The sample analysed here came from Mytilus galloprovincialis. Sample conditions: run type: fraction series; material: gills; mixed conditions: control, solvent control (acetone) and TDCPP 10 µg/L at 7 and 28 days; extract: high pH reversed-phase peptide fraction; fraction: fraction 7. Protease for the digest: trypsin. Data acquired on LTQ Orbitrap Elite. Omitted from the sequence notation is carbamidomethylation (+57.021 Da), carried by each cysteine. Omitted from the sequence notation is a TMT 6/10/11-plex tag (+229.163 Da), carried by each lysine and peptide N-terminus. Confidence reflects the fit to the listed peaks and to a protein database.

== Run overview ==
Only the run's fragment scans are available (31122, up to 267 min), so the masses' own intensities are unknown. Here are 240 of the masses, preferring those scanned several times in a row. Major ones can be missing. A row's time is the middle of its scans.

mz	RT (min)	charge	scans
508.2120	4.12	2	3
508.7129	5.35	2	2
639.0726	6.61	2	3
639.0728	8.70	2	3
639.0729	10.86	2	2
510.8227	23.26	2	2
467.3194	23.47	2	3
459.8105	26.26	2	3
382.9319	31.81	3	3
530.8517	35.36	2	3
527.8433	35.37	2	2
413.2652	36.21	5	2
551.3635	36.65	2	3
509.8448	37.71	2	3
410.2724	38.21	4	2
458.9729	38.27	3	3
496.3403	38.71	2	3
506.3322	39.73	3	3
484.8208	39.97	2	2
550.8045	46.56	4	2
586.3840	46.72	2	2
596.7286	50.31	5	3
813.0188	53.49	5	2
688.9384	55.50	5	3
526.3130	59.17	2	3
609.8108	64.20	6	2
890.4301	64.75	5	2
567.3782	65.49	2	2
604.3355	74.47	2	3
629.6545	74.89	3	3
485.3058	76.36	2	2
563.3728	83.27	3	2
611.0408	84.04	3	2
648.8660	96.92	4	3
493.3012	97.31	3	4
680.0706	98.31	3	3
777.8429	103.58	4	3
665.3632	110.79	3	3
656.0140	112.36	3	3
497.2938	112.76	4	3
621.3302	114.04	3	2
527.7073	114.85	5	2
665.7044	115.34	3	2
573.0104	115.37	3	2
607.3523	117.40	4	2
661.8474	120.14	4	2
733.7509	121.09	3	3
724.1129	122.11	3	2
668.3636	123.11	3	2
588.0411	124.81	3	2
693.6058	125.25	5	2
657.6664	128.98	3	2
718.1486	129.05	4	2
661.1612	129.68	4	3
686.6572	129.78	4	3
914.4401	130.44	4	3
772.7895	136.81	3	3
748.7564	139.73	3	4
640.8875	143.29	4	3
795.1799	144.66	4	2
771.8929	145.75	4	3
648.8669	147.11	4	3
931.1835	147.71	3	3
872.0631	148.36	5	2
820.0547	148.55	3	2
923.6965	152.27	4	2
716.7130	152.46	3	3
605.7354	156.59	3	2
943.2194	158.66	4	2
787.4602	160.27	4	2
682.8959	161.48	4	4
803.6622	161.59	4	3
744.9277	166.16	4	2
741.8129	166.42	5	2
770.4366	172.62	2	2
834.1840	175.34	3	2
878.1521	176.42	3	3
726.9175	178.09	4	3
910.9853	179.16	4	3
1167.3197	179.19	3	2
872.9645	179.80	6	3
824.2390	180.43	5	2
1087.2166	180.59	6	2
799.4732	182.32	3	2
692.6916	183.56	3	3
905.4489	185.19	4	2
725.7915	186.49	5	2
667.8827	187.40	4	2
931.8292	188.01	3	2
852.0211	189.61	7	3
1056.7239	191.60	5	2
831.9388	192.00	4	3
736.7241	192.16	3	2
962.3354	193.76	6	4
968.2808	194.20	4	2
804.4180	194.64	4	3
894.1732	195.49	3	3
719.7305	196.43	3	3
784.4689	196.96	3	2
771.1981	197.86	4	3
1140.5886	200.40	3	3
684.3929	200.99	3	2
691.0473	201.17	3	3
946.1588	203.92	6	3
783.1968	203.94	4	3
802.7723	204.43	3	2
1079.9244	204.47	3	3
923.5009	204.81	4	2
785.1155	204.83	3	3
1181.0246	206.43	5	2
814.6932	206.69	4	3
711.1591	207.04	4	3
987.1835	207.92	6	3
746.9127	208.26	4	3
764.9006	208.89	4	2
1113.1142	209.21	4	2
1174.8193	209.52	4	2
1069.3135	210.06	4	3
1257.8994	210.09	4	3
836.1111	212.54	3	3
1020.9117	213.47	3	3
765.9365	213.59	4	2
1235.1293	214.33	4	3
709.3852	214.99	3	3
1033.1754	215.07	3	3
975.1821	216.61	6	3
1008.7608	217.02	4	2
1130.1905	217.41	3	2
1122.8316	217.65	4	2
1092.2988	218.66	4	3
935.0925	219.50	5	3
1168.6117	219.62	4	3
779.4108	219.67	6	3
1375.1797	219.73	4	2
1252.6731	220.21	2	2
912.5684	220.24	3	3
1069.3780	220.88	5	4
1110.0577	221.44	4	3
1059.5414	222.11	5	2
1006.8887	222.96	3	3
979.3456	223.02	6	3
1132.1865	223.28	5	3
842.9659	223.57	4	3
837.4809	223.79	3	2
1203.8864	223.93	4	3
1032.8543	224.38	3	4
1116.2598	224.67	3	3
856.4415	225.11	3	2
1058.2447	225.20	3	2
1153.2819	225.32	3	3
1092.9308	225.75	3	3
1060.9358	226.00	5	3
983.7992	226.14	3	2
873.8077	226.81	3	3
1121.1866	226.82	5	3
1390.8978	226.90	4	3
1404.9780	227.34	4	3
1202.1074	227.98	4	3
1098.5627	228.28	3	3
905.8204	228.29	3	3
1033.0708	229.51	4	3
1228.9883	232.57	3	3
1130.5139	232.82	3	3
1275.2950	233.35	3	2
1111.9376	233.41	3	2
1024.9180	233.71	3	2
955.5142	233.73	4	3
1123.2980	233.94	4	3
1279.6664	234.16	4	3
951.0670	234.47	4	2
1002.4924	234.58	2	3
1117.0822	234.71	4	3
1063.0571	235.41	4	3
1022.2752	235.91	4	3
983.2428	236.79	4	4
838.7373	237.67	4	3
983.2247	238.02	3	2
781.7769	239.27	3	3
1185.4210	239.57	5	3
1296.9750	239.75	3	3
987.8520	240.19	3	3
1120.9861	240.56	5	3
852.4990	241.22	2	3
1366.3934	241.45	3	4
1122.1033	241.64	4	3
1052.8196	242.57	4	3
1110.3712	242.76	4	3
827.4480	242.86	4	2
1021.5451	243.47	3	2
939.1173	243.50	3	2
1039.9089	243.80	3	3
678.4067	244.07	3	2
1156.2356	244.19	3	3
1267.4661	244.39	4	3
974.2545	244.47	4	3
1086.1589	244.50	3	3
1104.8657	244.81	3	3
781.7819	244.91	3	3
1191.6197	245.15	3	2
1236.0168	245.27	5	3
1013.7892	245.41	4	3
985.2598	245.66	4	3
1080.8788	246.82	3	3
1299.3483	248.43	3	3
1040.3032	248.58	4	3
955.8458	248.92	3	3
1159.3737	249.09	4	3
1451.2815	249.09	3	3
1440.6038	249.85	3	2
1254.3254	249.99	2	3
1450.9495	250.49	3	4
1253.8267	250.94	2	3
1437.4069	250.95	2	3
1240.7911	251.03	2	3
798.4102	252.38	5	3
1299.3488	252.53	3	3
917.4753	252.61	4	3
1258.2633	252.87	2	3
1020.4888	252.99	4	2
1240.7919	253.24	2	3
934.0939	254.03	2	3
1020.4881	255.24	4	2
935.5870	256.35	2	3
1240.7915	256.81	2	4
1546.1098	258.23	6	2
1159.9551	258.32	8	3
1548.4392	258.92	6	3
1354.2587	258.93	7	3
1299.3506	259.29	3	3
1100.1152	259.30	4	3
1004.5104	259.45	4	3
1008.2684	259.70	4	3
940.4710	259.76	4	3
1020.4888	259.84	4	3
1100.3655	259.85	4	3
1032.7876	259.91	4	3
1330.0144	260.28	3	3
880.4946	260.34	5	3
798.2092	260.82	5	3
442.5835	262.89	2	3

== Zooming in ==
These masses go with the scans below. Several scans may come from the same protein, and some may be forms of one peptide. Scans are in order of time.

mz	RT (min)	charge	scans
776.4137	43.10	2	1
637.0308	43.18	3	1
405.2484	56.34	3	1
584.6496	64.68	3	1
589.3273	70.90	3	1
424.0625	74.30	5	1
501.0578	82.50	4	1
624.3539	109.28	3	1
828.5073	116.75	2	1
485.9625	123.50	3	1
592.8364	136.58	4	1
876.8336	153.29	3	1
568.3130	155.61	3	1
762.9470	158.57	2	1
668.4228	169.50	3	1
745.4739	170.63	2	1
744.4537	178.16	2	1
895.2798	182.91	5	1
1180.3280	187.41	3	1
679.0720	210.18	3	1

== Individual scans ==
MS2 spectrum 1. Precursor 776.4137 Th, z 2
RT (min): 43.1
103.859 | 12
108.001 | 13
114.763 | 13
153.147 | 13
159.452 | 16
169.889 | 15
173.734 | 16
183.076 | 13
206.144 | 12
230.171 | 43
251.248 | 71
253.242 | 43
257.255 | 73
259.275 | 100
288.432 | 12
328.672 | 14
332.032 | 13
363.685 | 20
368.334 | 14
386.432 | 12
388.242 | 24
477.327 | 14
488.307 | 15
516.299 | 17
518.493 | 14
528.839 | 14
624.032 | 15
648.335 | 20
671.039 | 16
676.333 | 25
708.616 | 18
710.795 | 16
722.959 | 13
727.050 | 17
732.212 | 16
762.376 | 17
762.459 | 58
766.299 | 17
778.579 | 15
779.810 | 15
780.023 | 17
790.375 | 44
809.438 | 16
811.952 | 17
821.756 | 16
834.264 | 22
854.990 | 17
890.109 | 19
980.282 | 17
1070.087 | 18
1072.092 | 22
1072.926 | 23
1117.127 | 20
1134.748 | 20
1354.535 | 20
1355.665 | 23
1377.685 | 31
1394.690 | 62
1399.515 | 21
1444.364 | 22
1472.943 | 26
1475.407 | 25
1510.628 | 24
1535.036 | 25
Suggested sequence: SAQCNPTSTK (high)
Fragment assignments: tag ion at 230.171 | b2 at 388.242 | y2 at 477.327 | a3 at 488.307 | b3 at 516.299 | a4 at 648.335 | b4 at 676.333 | a5 at 762.376 | y5 at 762.459 | b5 at 790.375

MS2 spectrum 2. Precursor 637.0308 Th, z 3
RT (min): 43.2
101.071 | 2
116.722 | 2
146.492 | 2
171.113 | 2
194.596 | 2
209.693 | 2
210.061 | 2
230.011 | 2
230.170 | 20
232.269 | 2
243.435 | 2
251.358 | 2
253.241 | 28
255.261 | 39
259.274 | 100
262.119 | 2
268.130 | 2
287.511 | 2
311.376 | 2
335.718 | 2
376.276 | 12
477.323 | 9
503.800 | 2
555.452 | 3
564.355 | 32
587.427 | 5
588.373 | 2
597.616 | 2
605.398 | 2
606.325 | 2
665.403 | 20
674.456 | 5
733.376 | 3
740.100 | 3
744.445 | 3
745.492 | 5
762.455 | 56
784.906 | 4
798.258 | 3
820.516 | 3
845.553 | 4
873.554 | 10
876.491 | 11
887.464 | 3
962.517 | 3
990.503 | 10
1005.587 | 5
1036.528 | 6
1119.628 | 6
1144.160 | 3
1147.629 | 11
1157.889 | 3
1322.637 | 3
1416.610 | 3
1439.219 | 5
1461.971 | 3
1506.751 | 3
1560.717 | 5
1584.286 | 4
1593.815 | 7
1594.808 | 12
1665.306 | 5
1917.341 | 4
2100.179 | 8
Compared with scan 1, this peptide measures about 357.26 Da heavier. Shared peaks include that scan's y2 and y5. Moved by the same mass: scan 1's b2 to 745.492 (b3 here), b3 to 873.554 (b4 here), b5 to 1147.629 (b6 here).
Suggested sequence: KSAQCNPTSTK (very high)
Fragment assignments: imm Q at 101.071 | tag ion at 230.170 | y1 at 376.276 | y2 at 477.323 | y3 at 564.355 | b1 at 587.427 | y4 at 665.403 | b2 at 674.456 | y5-18 at 744.445 | b3 at 745.492 | y5 at 762.455 | b4 at 873.554 | y6 at 876.491 | y7 at 1036.528 | a6 at 1119.628 | b6 at 1147.629

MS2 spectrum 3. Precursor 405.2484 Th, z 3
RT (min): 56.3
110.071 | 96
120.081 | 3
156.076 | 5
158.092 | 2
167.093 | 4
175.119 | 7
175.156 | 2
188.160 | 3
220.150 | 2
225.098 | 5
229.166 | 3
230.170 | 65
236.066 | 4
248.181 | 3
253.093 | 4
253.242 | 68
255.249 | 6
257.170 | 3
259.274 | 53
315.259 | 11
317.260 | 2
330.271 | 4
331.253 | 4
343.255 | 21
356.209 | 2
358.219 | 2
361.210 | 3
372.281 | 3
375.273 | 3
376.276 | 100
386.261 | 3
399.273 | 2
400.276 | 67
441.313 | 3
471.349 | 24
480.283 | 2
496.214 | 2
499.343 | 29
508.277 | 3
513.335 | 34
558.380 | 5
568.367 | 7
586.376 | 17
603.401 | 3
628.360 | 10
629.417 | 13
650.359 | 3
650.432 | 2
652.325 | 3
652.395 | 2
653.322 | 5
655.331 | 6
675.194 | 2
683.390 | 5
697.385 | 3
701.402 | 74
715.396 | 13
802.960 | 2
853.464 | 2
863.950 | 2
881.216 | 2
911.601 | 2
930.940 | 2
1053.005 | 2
Suggested sequence: LGVSDHK (very high)
Fragment assignments: imm H at 110.071 | internal DH-28 at 225.098 | tag ion at 230.170 | internal DH at 253.093 | y2(2+) at 257.170 | a1 at 315.259 | b1 at 343.255 | a2 at 372.281 | y1 at 376.276 | b2 at 400.276 | a3 at 471.349 | b3 at 499.343 | y2 at 513.335 | a4 at 558.380 | b4-18 at 568.367 | b4 at 586.376 | y3 at 628.360 | b5-18 at 683.390 | y4-18 at 697.385 | b5 at 701.402 | y4 at 715.396

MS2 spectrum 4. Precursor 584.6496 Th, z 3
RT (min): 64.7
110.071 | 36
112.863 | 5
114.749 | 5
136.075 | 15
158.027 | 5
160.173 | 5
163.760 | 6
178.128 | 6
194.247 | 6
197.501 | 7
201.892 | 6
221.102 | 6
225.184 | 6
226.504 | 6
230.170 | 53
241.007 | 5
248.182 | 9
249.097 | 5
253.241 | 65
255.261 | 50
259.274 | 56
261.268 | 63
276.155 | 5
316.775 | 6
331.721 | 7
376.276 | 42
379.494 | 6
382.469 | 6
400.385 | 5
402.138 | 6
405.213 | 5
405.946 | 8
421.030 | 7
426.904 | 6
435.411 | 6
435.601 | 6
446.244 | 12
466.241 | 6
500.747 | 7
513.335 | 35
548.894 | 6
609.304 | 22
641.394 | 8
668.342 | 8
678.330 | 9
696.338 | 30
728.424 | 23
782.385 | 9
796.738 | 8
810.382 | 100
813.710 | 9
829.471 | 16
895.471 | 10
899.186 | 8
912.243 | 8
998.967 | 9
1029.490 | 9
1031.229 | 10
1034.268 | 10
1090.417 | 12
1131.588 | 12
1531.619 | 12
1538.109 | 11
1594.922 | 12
Suggested sequence: ESYSNLTSQHK (very high)
Fragment assignments: imm H at 110.071 | imm Y at 136.075 | tag ion at 230.170 | y1 at 376.276 | b2 at 446.244 | y2 at 513.335 | b3 at 609.304 | y3 at 641.394 | a4 at 668.342 | b4-18 at 678.330 | b4 at 696.338 | y4 at 728.424 | a5 at 782.385 | b5 at 810.382 | y5 at 829.471

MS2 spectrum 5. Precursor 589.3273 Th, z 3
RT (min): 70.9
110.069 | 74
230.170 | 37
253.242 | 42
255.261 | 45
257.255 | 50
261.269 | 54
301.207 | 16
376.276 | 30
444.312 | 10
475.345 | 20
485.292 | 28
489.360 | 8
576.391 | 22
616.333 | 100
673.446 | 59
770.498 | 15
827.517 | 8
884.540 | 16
Suggested sequence: APSMHEGGPPTVK (very high)
Fragment assignments: imm H at 110.069 | tag ion at 230.170 | b1 at 301.207 | y1 at 376.276 | y2 at 475.345 | b3 at 485.292 | y3 at 576.391 | b4 at 616.333 | y4 at 673.446 | y5 at 770.498 | y6 at 827.517 | y7 at 884.540

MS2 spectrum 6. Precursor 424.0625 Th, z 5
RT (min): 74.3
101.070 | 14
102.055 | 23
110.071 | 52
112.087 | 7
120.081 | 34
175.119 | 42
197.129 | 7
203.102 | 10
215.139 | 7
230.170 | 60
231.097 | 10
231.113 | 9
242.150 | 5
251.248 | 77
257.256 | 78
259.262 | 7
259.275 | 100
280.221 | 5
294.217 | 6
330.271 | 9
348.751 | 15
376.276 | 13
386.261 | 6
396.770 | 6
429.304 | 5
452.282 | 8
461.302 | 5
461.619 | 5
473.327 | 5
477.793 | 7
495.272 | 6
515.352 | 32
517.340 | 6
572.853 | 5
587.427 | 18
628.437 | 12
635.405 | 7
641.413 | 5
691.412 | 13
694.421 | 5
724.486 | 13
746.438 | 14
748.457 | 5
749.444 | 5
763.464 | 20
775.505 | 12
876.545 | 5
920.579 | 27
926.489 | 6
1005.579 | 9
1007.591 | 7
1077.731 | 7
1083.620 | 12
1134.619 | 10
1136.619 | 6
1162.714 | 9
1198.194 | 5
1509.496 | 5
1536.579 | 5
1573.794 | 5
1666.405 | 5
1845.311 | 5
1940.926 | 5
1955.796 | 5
Suggested sequence: KHTEEIQFLKR (very high)
Fragment assignments: imm Q at 101.070 | imm E at 102.055 | imm H at 110.071 | imm R-17 at 112.087 | imm F at 120.081 | y1 at 175.119 | tag ion at 230.170 | b1(2+) at 294.217 | y4(2+) at 396.770 | y5-17(2+) at 452.282 | b4(2+) at 477.793 | y2-17 at 515.352 | y6(2+) at 517.340 | y7-18(2+) at 572.853 | b1 at 587.427 | y3-17 at 628.437 | b2 at 724.486 | y4-17 at 775.505 | y5 at 920.579 | b5 at 1083.620 | y7 at 1162.714

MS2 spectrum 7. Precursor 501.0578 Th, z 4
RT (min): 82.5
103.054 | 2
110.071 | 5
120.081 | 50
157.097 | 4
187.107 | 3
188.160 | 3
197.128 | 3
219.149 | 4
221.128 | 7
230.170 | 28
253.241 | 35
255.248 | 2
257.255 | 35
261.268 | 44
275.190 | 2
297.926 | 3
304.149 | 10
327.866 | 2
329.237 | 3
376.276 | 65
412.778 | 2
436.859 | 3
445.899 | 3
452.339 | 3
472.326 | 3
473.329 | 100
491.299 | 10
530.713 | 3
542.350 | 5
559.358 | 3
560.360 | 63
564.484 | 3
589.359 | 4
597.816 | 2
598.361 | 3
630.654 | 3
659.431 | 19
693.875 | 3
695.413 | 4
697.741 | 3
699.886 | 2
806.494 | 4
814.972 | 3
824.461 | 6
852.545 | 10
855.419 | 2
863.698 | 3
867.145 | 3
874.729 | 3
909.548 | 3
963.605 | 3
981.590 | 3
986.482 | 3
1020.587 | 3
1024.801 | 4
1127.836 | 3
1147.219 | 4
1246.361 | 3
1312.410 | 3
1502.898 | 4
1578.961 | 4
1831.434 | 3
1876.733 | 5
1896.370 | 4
Suggested sequence: AKGHEITFVSPK (very high)
Fragment assignments: imm H at 110.071 | imm F at 120.081 | internal VS at 187.107 | tag ion at 230.170 | b5(3+) at 327.866 | y1 at 376.276 | y2 at 473.329 | b5(2+) at 491.299 | y3-18 at 542.350 | y3 at 560.360 | b7-18(2+) at 589.359 | b7(2+) at 598.361 | y4 at 659.431 | y5 at 806.494 | b4 at 852.545 | b5 at 981.590

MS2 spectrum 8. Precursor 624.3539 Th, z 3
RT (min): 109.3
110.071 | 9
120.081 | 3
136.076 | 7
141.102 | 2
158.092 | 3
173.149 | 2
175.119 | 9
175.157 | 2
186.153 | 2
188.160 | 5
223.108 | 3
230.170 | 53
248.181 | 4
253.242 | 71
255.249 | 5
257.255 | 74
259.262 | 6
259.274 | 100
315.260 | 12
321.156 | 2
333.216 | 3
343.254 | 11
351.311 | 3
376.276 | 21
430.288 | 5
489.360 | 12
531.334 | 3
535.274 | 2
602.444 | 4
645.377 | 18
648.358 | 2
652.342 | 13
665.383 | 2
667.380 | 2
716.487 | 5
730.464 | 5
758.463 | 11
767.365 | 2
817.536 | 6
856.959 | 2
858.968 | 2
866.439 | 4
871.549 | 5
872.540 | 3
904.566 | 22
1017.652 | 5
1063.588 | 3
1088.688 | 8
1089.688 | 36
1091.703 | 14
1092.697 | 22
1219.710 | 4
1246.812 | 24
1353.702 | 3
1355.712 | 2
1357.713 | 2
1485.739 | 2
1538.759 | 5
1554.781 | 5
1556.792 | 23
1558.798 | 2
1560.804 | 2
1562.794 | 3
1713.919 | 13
Suggested sequence: MSSLKVDNLSYR (high)
Fragment assignments: imm Y at 136.076 | y1-17 at 158.092 | y1 at 175.119 | tag ion at 230.170 | y2-17 at 321.156 | a1 at 333.216 | b3 at 535.274 | b4 at 648.358 | y5 at 652.342 | b8(2+) at 667.380 | y6 at 767.365 | y7 at 866.439 | b7 at 1219.710

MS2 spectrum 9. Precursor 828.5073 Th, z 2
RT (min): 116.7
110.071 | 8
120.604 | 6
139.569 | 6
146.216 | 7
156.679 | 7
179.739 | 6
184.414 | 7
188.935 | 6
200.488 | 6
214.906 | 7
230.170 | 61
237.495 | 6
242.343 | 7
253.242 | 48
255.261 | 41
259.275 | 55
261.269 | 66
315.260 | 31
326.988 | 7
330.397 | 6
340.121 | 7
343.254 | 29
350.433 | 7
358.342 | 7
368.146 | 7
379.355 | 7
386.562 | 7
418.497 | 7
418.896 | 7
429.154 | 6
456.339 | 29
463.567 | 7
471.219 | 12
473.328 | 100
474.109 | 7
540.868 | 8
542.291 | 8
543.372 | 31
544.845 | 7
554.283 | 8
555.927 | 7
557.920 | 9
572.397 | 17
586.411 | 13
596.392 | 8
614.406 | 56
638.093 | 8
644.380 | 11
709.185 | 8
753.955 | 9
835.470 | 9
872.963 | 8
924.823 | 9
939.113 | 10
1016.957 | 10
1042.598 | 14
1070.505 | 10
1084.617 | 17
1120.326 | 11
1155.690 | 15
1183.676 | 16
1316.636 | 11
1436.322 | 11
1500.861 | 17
Suggested sequence: ILSAPTGTNVPK (very high)
Fragment assignments: tag ion at 230.170 | a1 at 315.260 | b1 at 343.254 | b2 at 456.339 | internal PTGTN at 471.219 | y2 at 473.328 | b3 at 543.372 | y3 at 572.397 | a4 at 586.411 | b4-18 at 596.392 | b4 at 614.406 | y8 at 1042.598 | b9 at 1084.617

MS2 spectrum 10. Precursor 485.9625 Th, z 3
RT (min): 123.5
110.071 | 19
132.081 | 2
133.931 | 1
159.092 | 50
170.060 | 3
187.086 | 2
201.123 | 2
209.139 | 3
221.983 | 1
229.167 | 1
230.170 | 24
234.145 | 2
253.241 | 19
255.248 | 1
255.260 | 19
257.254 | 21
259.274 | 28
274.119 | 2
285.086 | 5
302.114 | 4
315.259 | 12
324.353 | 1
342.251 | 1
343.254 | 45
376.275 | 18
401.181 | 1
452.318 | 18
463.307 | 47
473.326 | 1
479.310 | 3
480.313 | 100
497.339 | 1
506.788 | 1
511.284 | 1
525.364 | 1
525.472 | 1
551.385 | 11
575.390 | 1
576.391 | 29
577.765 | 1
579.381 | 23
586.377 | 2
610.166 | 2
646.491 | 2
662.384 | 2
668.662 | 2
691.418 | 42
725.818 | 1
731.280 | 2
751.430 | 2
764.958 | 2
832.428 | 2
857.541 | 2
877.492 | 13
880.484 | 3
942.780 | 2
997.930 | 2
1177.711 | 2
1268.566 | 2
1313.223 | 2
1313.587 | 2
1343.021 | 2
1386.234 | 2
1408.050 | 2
Suggested sequence: LHVWDLSK (very high)
Fragment assignments: imm H at 110.071 | imm W at 159.092 | internal LS at 201.123 | tag ion at 230.170 | internal WD-28 at 274.119 | internal WD at 302.114 | a1 at 315.259 | b1 at 343.254 | y1 at 376.275 | internal VWD at 401.181 | a2 at 452.318 | y2 at 463.307 | b2 at 480.313 | a3 at 551.385 | y3 at 576.391 | b3 at 579.381 | y4 at 691.418 | y5 at 877.492 | b5 at 880.484

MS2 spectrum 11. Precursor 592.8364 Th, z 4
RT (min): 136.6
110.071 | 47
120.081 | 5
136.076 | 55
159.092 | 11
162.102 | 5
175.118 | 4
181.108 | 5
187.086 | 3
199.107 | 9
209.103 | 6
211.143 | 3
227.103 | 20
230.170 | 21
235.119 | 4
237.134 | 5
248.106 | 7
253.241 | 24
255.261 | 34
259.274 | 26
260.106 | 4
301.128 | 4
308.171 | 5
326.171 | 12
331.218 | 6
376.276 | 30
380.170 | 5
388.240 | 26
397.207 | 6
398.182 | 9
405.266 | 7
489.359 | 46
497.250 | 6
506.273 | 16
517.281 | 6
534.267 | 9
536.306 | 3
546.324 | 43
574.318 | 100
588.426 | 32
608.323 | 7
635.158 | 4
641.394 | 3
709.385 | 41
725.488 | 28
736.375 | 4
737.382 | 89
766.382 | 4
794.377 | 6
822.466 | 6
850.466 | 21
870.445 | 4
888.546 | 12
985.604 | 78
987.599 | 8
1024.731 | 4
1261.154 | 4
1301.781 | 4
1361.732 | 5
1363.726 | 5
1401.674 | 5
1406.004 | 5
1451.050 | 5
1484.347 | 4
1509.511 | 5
Suggested sequence: TGWYLPEVAHPYHVLK (very high)
Fragment assignments: imm H at 110.071 | imm Y at 136.076 | imm W at 159.092 | internal AH-28 at 181.108 | internal PE-28 at 199.107 | internal AH at 209.103 | internal LP at 211.143 | internal PE at 227.103 | tag ion at 230.170 | internal HP at 235.119 | internal HV at 237.134 | internal YH at 301.128 | internal VAH at 308.171 | internal PEV at 326.171 | b1 at 331.218 | y1 at 376.276 | b2 at 388.240 | internal PEVA at 397.207 | internal HPY at 398.182 | y2 at 489.359 | internal PYHV at 497.250 | internal PEVAH at 534.267 | a3 at 546.324 | b3 at 574.318 | y3 at 588.426 | a4 at 709.385 | y4 at 725.488 | b4 at 737.382 | a5 at 822.466 | b5 at 850.466 | y5 at 888.546 | y6 at 985.604

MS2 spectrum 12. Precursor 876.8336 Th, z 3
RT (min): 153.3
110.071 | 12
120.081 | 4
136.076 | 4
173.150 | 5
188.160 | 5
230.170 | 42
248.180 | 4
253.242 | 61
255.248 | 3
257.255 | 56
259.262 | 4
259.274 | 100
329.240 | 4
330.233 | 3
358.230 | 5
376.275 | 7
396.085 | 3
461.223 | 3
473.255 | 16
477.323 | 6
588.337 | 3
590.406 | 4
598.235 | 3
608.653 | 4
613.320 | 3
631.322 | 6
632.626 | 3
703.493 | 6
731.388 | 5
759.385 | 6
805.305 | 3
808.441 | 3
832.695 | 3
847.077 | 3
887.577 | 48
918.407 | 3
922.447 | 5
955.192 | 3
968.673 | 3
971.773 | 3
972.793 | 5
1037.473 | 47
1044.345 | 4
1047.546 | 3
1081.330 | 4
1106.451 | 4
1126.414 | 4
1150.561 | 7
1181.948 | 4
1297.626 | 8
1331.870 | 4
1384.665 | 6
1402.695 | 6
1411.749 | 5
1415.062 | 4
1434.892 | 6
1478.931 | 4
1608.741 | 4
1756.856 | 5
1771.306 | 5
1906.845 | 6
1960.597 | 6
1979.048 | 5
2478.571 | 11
Suggested sequence: QDGTQYDIFSKPSLITK (very high)
Fragment assignments: imm F at 120.081 | imm Y at 136.076 | tag ion at 230.170 | a1 at 330.233 | b1 at 358.230 | y1 at 376.275 | b2 at 473.255 | y2 at 477.323 | y3 at 590.406 | b4-18 at 613.320 | b4 at 631.322 | y4 at 703.493 | a5 at 731.388 | b5 at 759.385 | y6 at 887.577 | b6 at 922.447 | b7 at 1037.473 | b8 at 1150.561 | b9 at 1297.626 | y8 at 1331.870 | b10 at 1384.665 | y9 at 1478.931

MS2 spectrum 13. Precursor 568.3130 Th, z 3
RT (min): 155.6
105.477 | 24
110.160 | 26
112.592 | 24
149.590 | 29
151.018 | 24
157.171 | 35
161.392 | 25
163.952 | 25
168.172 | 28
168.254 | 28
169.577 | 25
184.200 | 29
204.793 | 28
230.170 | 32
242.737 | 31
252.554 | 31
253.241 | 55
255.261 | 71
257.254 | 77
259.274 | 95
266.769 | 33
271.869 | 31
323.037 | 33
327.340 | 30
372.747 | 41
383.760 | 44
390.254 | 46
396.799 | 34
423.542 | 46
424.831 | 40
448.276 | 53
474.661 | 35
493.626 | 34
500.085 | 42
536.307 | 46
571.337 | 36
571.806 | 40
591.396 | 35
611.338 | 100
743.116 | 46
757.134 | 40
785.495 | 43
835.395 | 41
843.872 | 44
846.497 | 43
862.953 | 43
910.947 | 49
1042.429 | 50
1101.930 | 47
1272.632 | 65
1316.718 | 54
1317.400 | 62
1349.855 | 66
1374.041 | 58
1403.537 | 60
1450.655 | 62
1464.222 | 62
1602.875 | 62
Suggested sequence: no reliable match

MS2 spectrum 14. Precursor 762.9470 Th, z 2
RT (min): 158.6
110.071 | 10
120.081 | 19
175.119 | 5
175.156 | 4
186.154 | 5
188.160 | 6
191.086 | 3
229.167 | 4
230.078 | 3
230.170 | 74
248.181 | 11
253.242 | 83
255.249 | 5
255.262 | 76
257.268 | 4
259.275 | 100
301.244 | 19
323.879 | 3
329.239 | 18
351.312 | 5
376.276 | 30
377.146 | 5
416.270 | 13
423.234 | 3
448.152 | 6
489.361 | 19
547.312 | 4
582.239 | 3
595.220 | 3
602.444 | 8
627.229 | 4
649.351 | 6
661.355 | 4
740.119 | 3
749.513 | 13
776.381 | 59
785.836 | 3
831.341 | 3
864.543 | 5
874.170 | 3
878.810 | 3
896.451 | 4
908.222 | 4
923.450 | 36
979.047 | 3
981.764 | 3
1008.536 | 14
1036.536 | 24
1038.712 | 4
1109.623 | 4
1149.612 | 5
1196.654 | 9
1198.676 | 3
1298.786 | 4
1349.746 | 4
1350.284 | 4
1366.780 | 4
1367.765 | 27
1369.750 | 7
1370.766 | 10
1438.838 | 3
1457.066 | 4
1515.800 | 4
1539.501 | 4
Suggested sequence: VSMNDFIIK (very high)
Fragment assignments: imm F at 120.081 | tag ion at 230.170 | a1 at 301.244 | b1 at 329.239 | y1 at 376.276 | internal NDF at 377.146 | b2 at 416.270 | internal SMND at 448.152 | y2 at 489.361 | b3 at 547.312 | y3 at 602.444 | b4 at 661.355 | y4 at 749.513 | b5 at 776.381 | y5 at 864.543 | b6 at 923.450 | a7 at 1008.536 | b7 at 1036.536 | y7 at 1109.623 | b8 at 1149.612 | y8 at 1196.654

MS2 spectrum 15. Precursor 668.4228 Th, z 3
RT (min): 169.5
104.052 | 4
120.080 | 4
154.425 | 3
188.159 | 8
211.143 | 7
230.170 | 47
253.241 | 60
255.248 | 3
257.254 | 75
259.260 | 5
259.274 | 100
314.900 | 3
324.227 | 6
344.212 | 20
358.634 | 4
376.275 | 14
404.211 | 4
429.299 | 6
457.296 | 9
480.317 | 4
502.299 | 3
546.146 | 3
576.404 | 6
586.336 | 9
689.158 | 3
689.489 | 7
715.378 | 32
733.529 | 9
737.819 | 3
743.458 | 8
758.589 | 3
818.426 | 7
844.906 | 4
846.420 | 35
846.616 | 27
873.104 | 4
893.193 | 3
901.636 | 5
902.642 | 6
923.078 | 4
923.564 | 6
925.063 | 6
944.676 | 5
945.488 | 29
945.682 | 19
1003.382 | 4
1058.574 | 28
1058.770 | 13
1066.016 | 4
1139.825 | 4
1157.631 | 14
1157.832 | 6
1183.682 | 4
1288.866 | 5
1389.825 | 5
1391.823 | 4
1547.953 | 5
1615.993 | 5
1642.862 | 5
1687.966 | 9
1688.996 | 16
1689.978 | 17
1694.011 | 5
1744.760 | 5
Suggested sequence: NIEEMVLVLKK (very high)
Fragment assignments: imm M at 104.052 | tag ion at 230.170 | b1 at 344.212 | y1 at 376.275 | a2 at 429.299 | b2 at 457.296 | b3 at 586.336 | b4 at 715.378 | y2 at 733.529 | a5 at 818.426 | b5 at 846.420 | y3 at 846.616 | b6 at 945.488 | y4 at 945.682 | b7 at 1058.574 | y5 at 1058.770 | b8 at 1157.631 | y6 at 1157.832 | y7 at 1288.866

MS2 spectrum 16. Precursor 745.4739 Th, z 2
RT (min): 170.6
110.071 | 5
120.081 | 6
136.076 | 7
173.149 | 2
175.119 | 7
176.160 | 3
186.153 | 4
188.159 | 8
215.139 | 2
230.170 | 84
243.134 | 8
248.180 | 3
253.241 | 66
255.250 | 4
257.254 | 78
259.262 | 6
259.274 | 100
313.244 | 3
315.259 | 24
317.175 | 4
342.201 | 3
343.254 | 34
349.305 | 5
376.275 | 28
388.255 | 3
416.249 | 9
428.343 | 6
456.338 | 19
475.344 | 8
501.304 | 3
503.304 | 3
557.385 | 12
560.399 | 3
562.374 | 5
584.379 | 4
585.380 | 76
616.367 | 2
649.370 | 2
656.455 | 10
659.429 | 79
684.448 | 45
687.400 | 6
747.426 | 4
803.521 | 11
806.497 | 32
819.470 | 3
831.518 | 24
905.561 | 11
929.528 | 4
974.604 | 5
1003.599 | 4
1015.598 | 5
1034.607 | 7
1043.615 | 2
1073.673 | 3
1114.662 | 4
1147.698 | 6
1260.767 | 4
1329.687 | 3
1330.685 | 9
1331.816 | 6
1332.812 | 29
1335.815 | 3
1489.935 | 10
Suggested sequence: LLEVFPSVK (very high)
Fragment assignments: imm F at 120.081 | internal LE-28 at 215.139 | tag ion at 230.170 | internal LE at 243.134 | a1 at 315.259 | internal LEV at 342.201 | b1 at 343.254 | y1 at 376.275 | a2 at 428.343 | b2 at 456.338 | y2 at 475.344 | a3 at 557.385 | y3 at 562.374 | b3 at 585.380 | a4 at 656.455 | y4 at 659.429 | b4 at 684.448 | a5 at 803.521 | y5 at 806.497 | b5 at 831.518 | y6 at 905.561 | b7 at 1015.598 | y7 at 1034.607 | b8 at 1114.662 | y8 at 1147.698 | precursor at 1489.935
Further peaks fit a co-eluting peptide: WVTALELAK (2+, m/z 744.96): y3 at 560.399 | b3 at 616.367 | b4 at 687.400 | b6 at 929.528 | y7 at 974.604 | y8 at 1073.673

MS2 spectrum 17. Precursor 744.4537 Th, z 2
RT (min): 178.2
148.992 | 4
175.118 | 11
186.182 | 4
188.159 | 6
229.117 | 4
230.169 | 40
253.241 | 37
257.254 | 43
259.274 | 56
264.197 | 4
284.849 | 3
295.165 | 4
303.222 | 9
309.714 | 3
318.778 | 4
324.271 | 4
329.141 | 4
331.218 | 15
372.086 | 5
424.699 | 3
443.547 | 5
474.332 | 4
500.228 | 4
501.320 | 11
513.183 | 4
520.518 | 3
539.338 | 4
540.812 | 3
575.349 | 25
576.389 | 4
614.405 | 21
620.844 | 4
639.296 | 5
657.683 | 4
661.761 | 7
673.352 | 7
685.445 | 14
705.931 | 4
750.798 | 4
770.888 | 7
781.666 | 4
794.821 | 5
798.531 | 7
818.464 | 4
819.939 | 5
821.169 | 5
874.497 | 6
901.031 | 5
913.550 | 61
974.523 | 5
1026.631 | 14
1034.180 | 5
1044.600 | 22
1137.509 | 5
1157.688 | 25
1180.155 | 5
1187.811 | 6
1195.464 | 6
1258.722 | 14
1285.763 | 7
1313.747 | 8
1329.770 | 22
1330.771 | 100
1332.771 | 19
Suggested sequence: TLGLALDLVTSR (very high)
Fragment assignments: y1 at 175.118 | tag ion at 230.169 | a1 at 303.222 | b1 at 331.218 | b3 at 501.320 | y5 at 575.349 | b4 at 614.405 | y6-17 at 673.352 | b5 at 685.445 | b6 at 798.531 | y8 at 874.497 | b7 at 913.550 | b8 at 1026.631 | y10 at 1044.600 | y11 at 1157.688

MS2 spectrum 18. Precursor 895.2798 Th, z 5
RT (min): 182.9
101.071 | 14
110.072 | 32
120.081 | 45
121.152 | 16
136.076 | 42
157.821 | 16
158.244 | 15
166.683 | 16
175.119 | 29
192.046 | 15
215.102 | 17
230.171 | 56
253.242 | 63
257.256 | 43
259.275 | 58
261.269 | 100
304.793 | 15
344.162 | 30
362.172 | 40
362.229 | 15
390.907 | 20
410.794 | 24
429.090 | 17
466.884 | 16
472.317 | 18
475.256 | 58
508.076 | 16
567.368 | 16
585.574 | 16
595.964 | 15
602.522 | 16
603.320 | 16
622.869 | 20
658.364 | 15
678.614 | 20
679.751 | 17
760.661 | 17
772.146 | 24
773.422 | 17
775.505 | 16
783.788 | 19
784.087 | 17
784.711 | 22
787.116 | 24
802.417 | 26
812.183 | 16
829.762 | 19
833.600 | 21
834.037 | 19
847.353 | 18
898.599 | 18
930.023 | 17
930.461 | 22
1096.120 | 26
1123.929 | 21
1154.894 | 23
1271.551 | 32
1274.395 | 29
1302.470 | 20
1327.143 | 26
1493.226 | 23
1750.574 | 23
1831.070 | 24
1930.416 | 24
Suggested sequence: unassigned

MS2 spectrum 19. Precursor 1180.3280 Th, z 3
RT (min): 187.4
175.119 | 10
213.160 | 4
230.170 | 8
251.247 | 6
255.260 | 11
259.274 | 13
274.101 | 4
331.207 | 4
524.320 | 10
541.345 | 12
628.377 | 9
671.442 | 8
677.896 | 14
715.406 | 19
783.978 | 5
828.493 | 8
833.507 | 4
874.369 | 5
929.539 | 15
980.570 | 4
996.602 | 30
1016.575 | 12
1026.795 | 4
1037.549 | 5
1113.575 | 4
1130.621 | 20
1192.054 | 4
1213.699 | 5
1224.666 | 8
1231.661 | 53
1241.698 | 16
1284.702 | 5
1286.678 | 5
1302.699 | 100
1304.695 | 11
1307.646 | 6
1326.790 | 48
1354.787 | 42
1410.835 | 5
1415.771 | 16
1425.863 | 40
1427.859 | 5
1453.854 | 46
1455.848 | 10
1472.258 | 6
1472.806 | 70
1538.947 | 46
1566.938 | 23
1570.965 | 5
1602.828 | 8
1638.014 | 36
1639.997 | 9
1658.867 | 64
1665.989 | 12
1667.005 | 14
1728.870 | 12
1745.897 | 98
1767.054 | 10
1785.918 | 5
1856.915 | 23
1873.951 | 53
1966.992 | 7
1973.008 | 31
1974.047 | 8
Suggested sequence: ATLRPLDSASIVIVQSGEGIATNSTLSSPLGVR (very high)
Fragment assignments: y1 at 175.119 | internal IV at 213.160 | tag ion at 230.170 | internal DSA at 274.101 | y3 at 331.207 | y5-17 at 524.320 | y5 at 541.345 | y6 at 628.377 | b4 at 671.442 | b11(2+) at 677.896 | y7 at 715.406 | b13(2+) at 783.978 | y8 at 828.493 | b14(2+) at 833.507 | y9 at 929.539 | b7 at 996.602 | y10 at 1016.575 | y11 at 1130.621 | b10-17 at 1224.666 | y12 at 1231.661 | b10 at 1241.698 | y13 at 1302.699 | a11 at 1326.790 | b11 at 1354.787 | y14 at 1415.771 | a12 at 1425.863 | b12 at 1453.854 | y15 at 1472.806 | a13 at 1538.947 | b13 at 1566.938 | y17 at 1658.867 | y18-17 at 1728.870 | y18 at 1745.897 | y19-17 at 1856.915 | y19 at 1873.951

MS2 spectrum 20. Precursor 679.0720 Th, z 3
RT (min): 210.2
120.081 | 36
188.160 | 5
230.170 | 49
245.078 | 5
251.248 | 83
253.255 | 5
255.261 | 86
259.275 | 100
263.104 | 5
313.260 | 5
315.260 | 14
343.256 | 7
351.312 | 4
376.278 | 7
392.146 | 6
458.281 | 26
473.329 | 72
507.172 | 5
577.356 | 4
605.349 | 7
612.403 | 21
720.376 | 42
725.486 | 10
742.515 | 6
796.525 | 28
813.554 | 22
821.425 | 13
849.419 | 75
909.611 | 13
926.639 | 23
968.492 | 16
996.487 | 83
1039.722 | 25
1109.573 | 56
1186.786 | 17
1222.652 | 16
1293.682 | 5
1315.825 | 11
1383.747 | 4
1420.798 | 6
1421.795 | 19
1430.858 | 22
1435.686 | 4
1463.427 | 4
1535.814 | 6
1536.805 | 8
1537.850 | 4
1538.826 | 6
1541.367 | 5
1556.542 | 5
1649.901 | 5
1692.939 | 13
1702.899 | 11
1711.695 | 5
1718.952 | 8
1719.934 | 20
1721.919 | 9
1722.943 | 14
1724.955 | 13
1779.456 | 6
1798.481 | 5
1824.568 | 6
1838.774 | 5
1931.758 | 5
Suggested sequence: LDFDEFLIALRPK (very high)
Fragment assignments: imm F at 120.081 | tag ion at 230.170 | internal DE at 245.078 | internal DF at 263.104 | a1 at 315.260 | b1 at 343.256 | y1 at 376.278 | internal FDE at 392.146 | b2 at 458.281 | y2 at 473.329 | internal DFDE at 507.172 | a3 at 577.356 | b3 at 605.349 | y3-17 at 612.403 | b4 at 720.376 | y4-17 at 725.486 | y4 at 742.515 | y5-17 at 796.525 | y5 at 813.554 | a5 at 821.425 | b5 at 849.419 | y6-17 at 909.611 | y6 at 926.639 | a6 at 968.492 | b6 at 996.487 | y7 at 1039.722 | b7 at 1109.573 | y8 at 1186.786 | b8 at 1222.652 | b9 at 1293.682 | y9 at 1315.825 | y10 at 1430.858 | y12 at 1692.939

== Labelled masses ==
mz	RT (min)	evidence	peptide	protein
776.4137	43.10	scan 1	SAQCNPTSTK	Uncharacterized protein (A0A8B6FVG8)
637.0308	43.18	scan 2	KSAQCNPTSTK	Uncharacterized protein (A0A8B6FVG8)
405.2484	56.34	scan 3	LGVSDHK	DJ-1/PfpI domain-containing protein (A0A8B6DHR2)
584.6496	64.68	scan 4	ESYSNLTSQHK	Uncharacterized protein (A0A8B6FAB5)
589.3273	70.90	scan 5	APSMHEGGPPTVK	Uncharacterized protein (A0A8B6FAB5)
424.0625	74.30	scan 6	KHTEEIQFLKR	Dynein light intermediate chain, axonemal (A0A8B6HSL7)
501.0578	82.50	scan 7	AKGHEITFVSPK	DJ-1/PfpI domain-containing protein (A0A8B6DHR2)
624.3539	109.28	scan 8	MSSLKVDNLSYR	Splicing factor, arginine/serine-rich 2 (A0A8B6D9Q5)
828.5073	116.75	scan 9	ILSAPTGTNVPK	Uncharacterized protein (A0A8B6FAB5)
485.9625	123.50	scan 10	LHVWDLSK	Histone-binding protein RBBP4 (A0A8B6DHI0)
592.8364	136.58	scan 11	TGWYLPEVAHPYHVLK	DJ-1/PfpI domain-containing protein (A0A8B6DHR2)
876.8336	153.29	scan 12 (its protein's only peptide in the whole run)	QDGTQYDIFSKPSLITK	Opine dehydrogenase domain-containing protein (A0A8B6EDE5) (rests on one peptide)
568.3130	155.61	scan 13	not assigned	-
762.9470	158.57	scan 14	VSMNDFIIK	Dihydrolipoamide acetyltransferase component of pyruvate dehydrogenase complex (A0A8B6D484)
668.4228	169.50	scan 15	NIEEMVLVLKK	Coatomer subunit beta (A0A8B6F1F4)
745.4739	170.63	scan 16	LLEVFPSVK	Coatomer subunit beta (A0A8B6F1F4)
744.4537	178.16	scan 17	TLGLALDLVTSR	Coatomer subunit beta (A0A8B6F1F4)
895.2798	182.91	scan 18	not assigned	-
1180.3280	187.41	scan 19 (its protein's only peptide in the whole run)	ATLRPLDSASIVIVQSGEGIATNSTLSSPLGVR	Mannose-6-phosphate isomerase (A0A8B6GZR8) (rests on one peptide)
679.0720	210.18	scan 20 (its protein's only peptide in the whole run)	LDFDEFLIALRPK	EF-hand domain-containing protein (A0A3R5Q145) (rests on one peptide)

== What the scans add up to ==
- Scans 1 and 2: 2 peptides of Uncharacterized protein (MGAL_10B014293, A0A8B6FVG8). These scans cover residues 107-117 of its 152 residues.
- Scans 3, 7 and 11: 3 peptides of DJ-1/PfpI domain-containing protein (MGAL_10B009790, A0A8B6DHR2). These scans cover residues 33-67 of its 244 residues.
- Scans 4, 5 and 9: 3 peptides of Uncharacterized protein (MGAL_10B050456, A0A8B6FAB5). These scans cover residues 182-194, 220-231 and 246-256 of its 514 residues.
- Scans 15, 16 and 17: 3 peptides of Coatomer subunit beta (MGAL_10B014351, A0A8B6F1F4). These scans cover residues 361-383 and 462-470 of its 977 residues.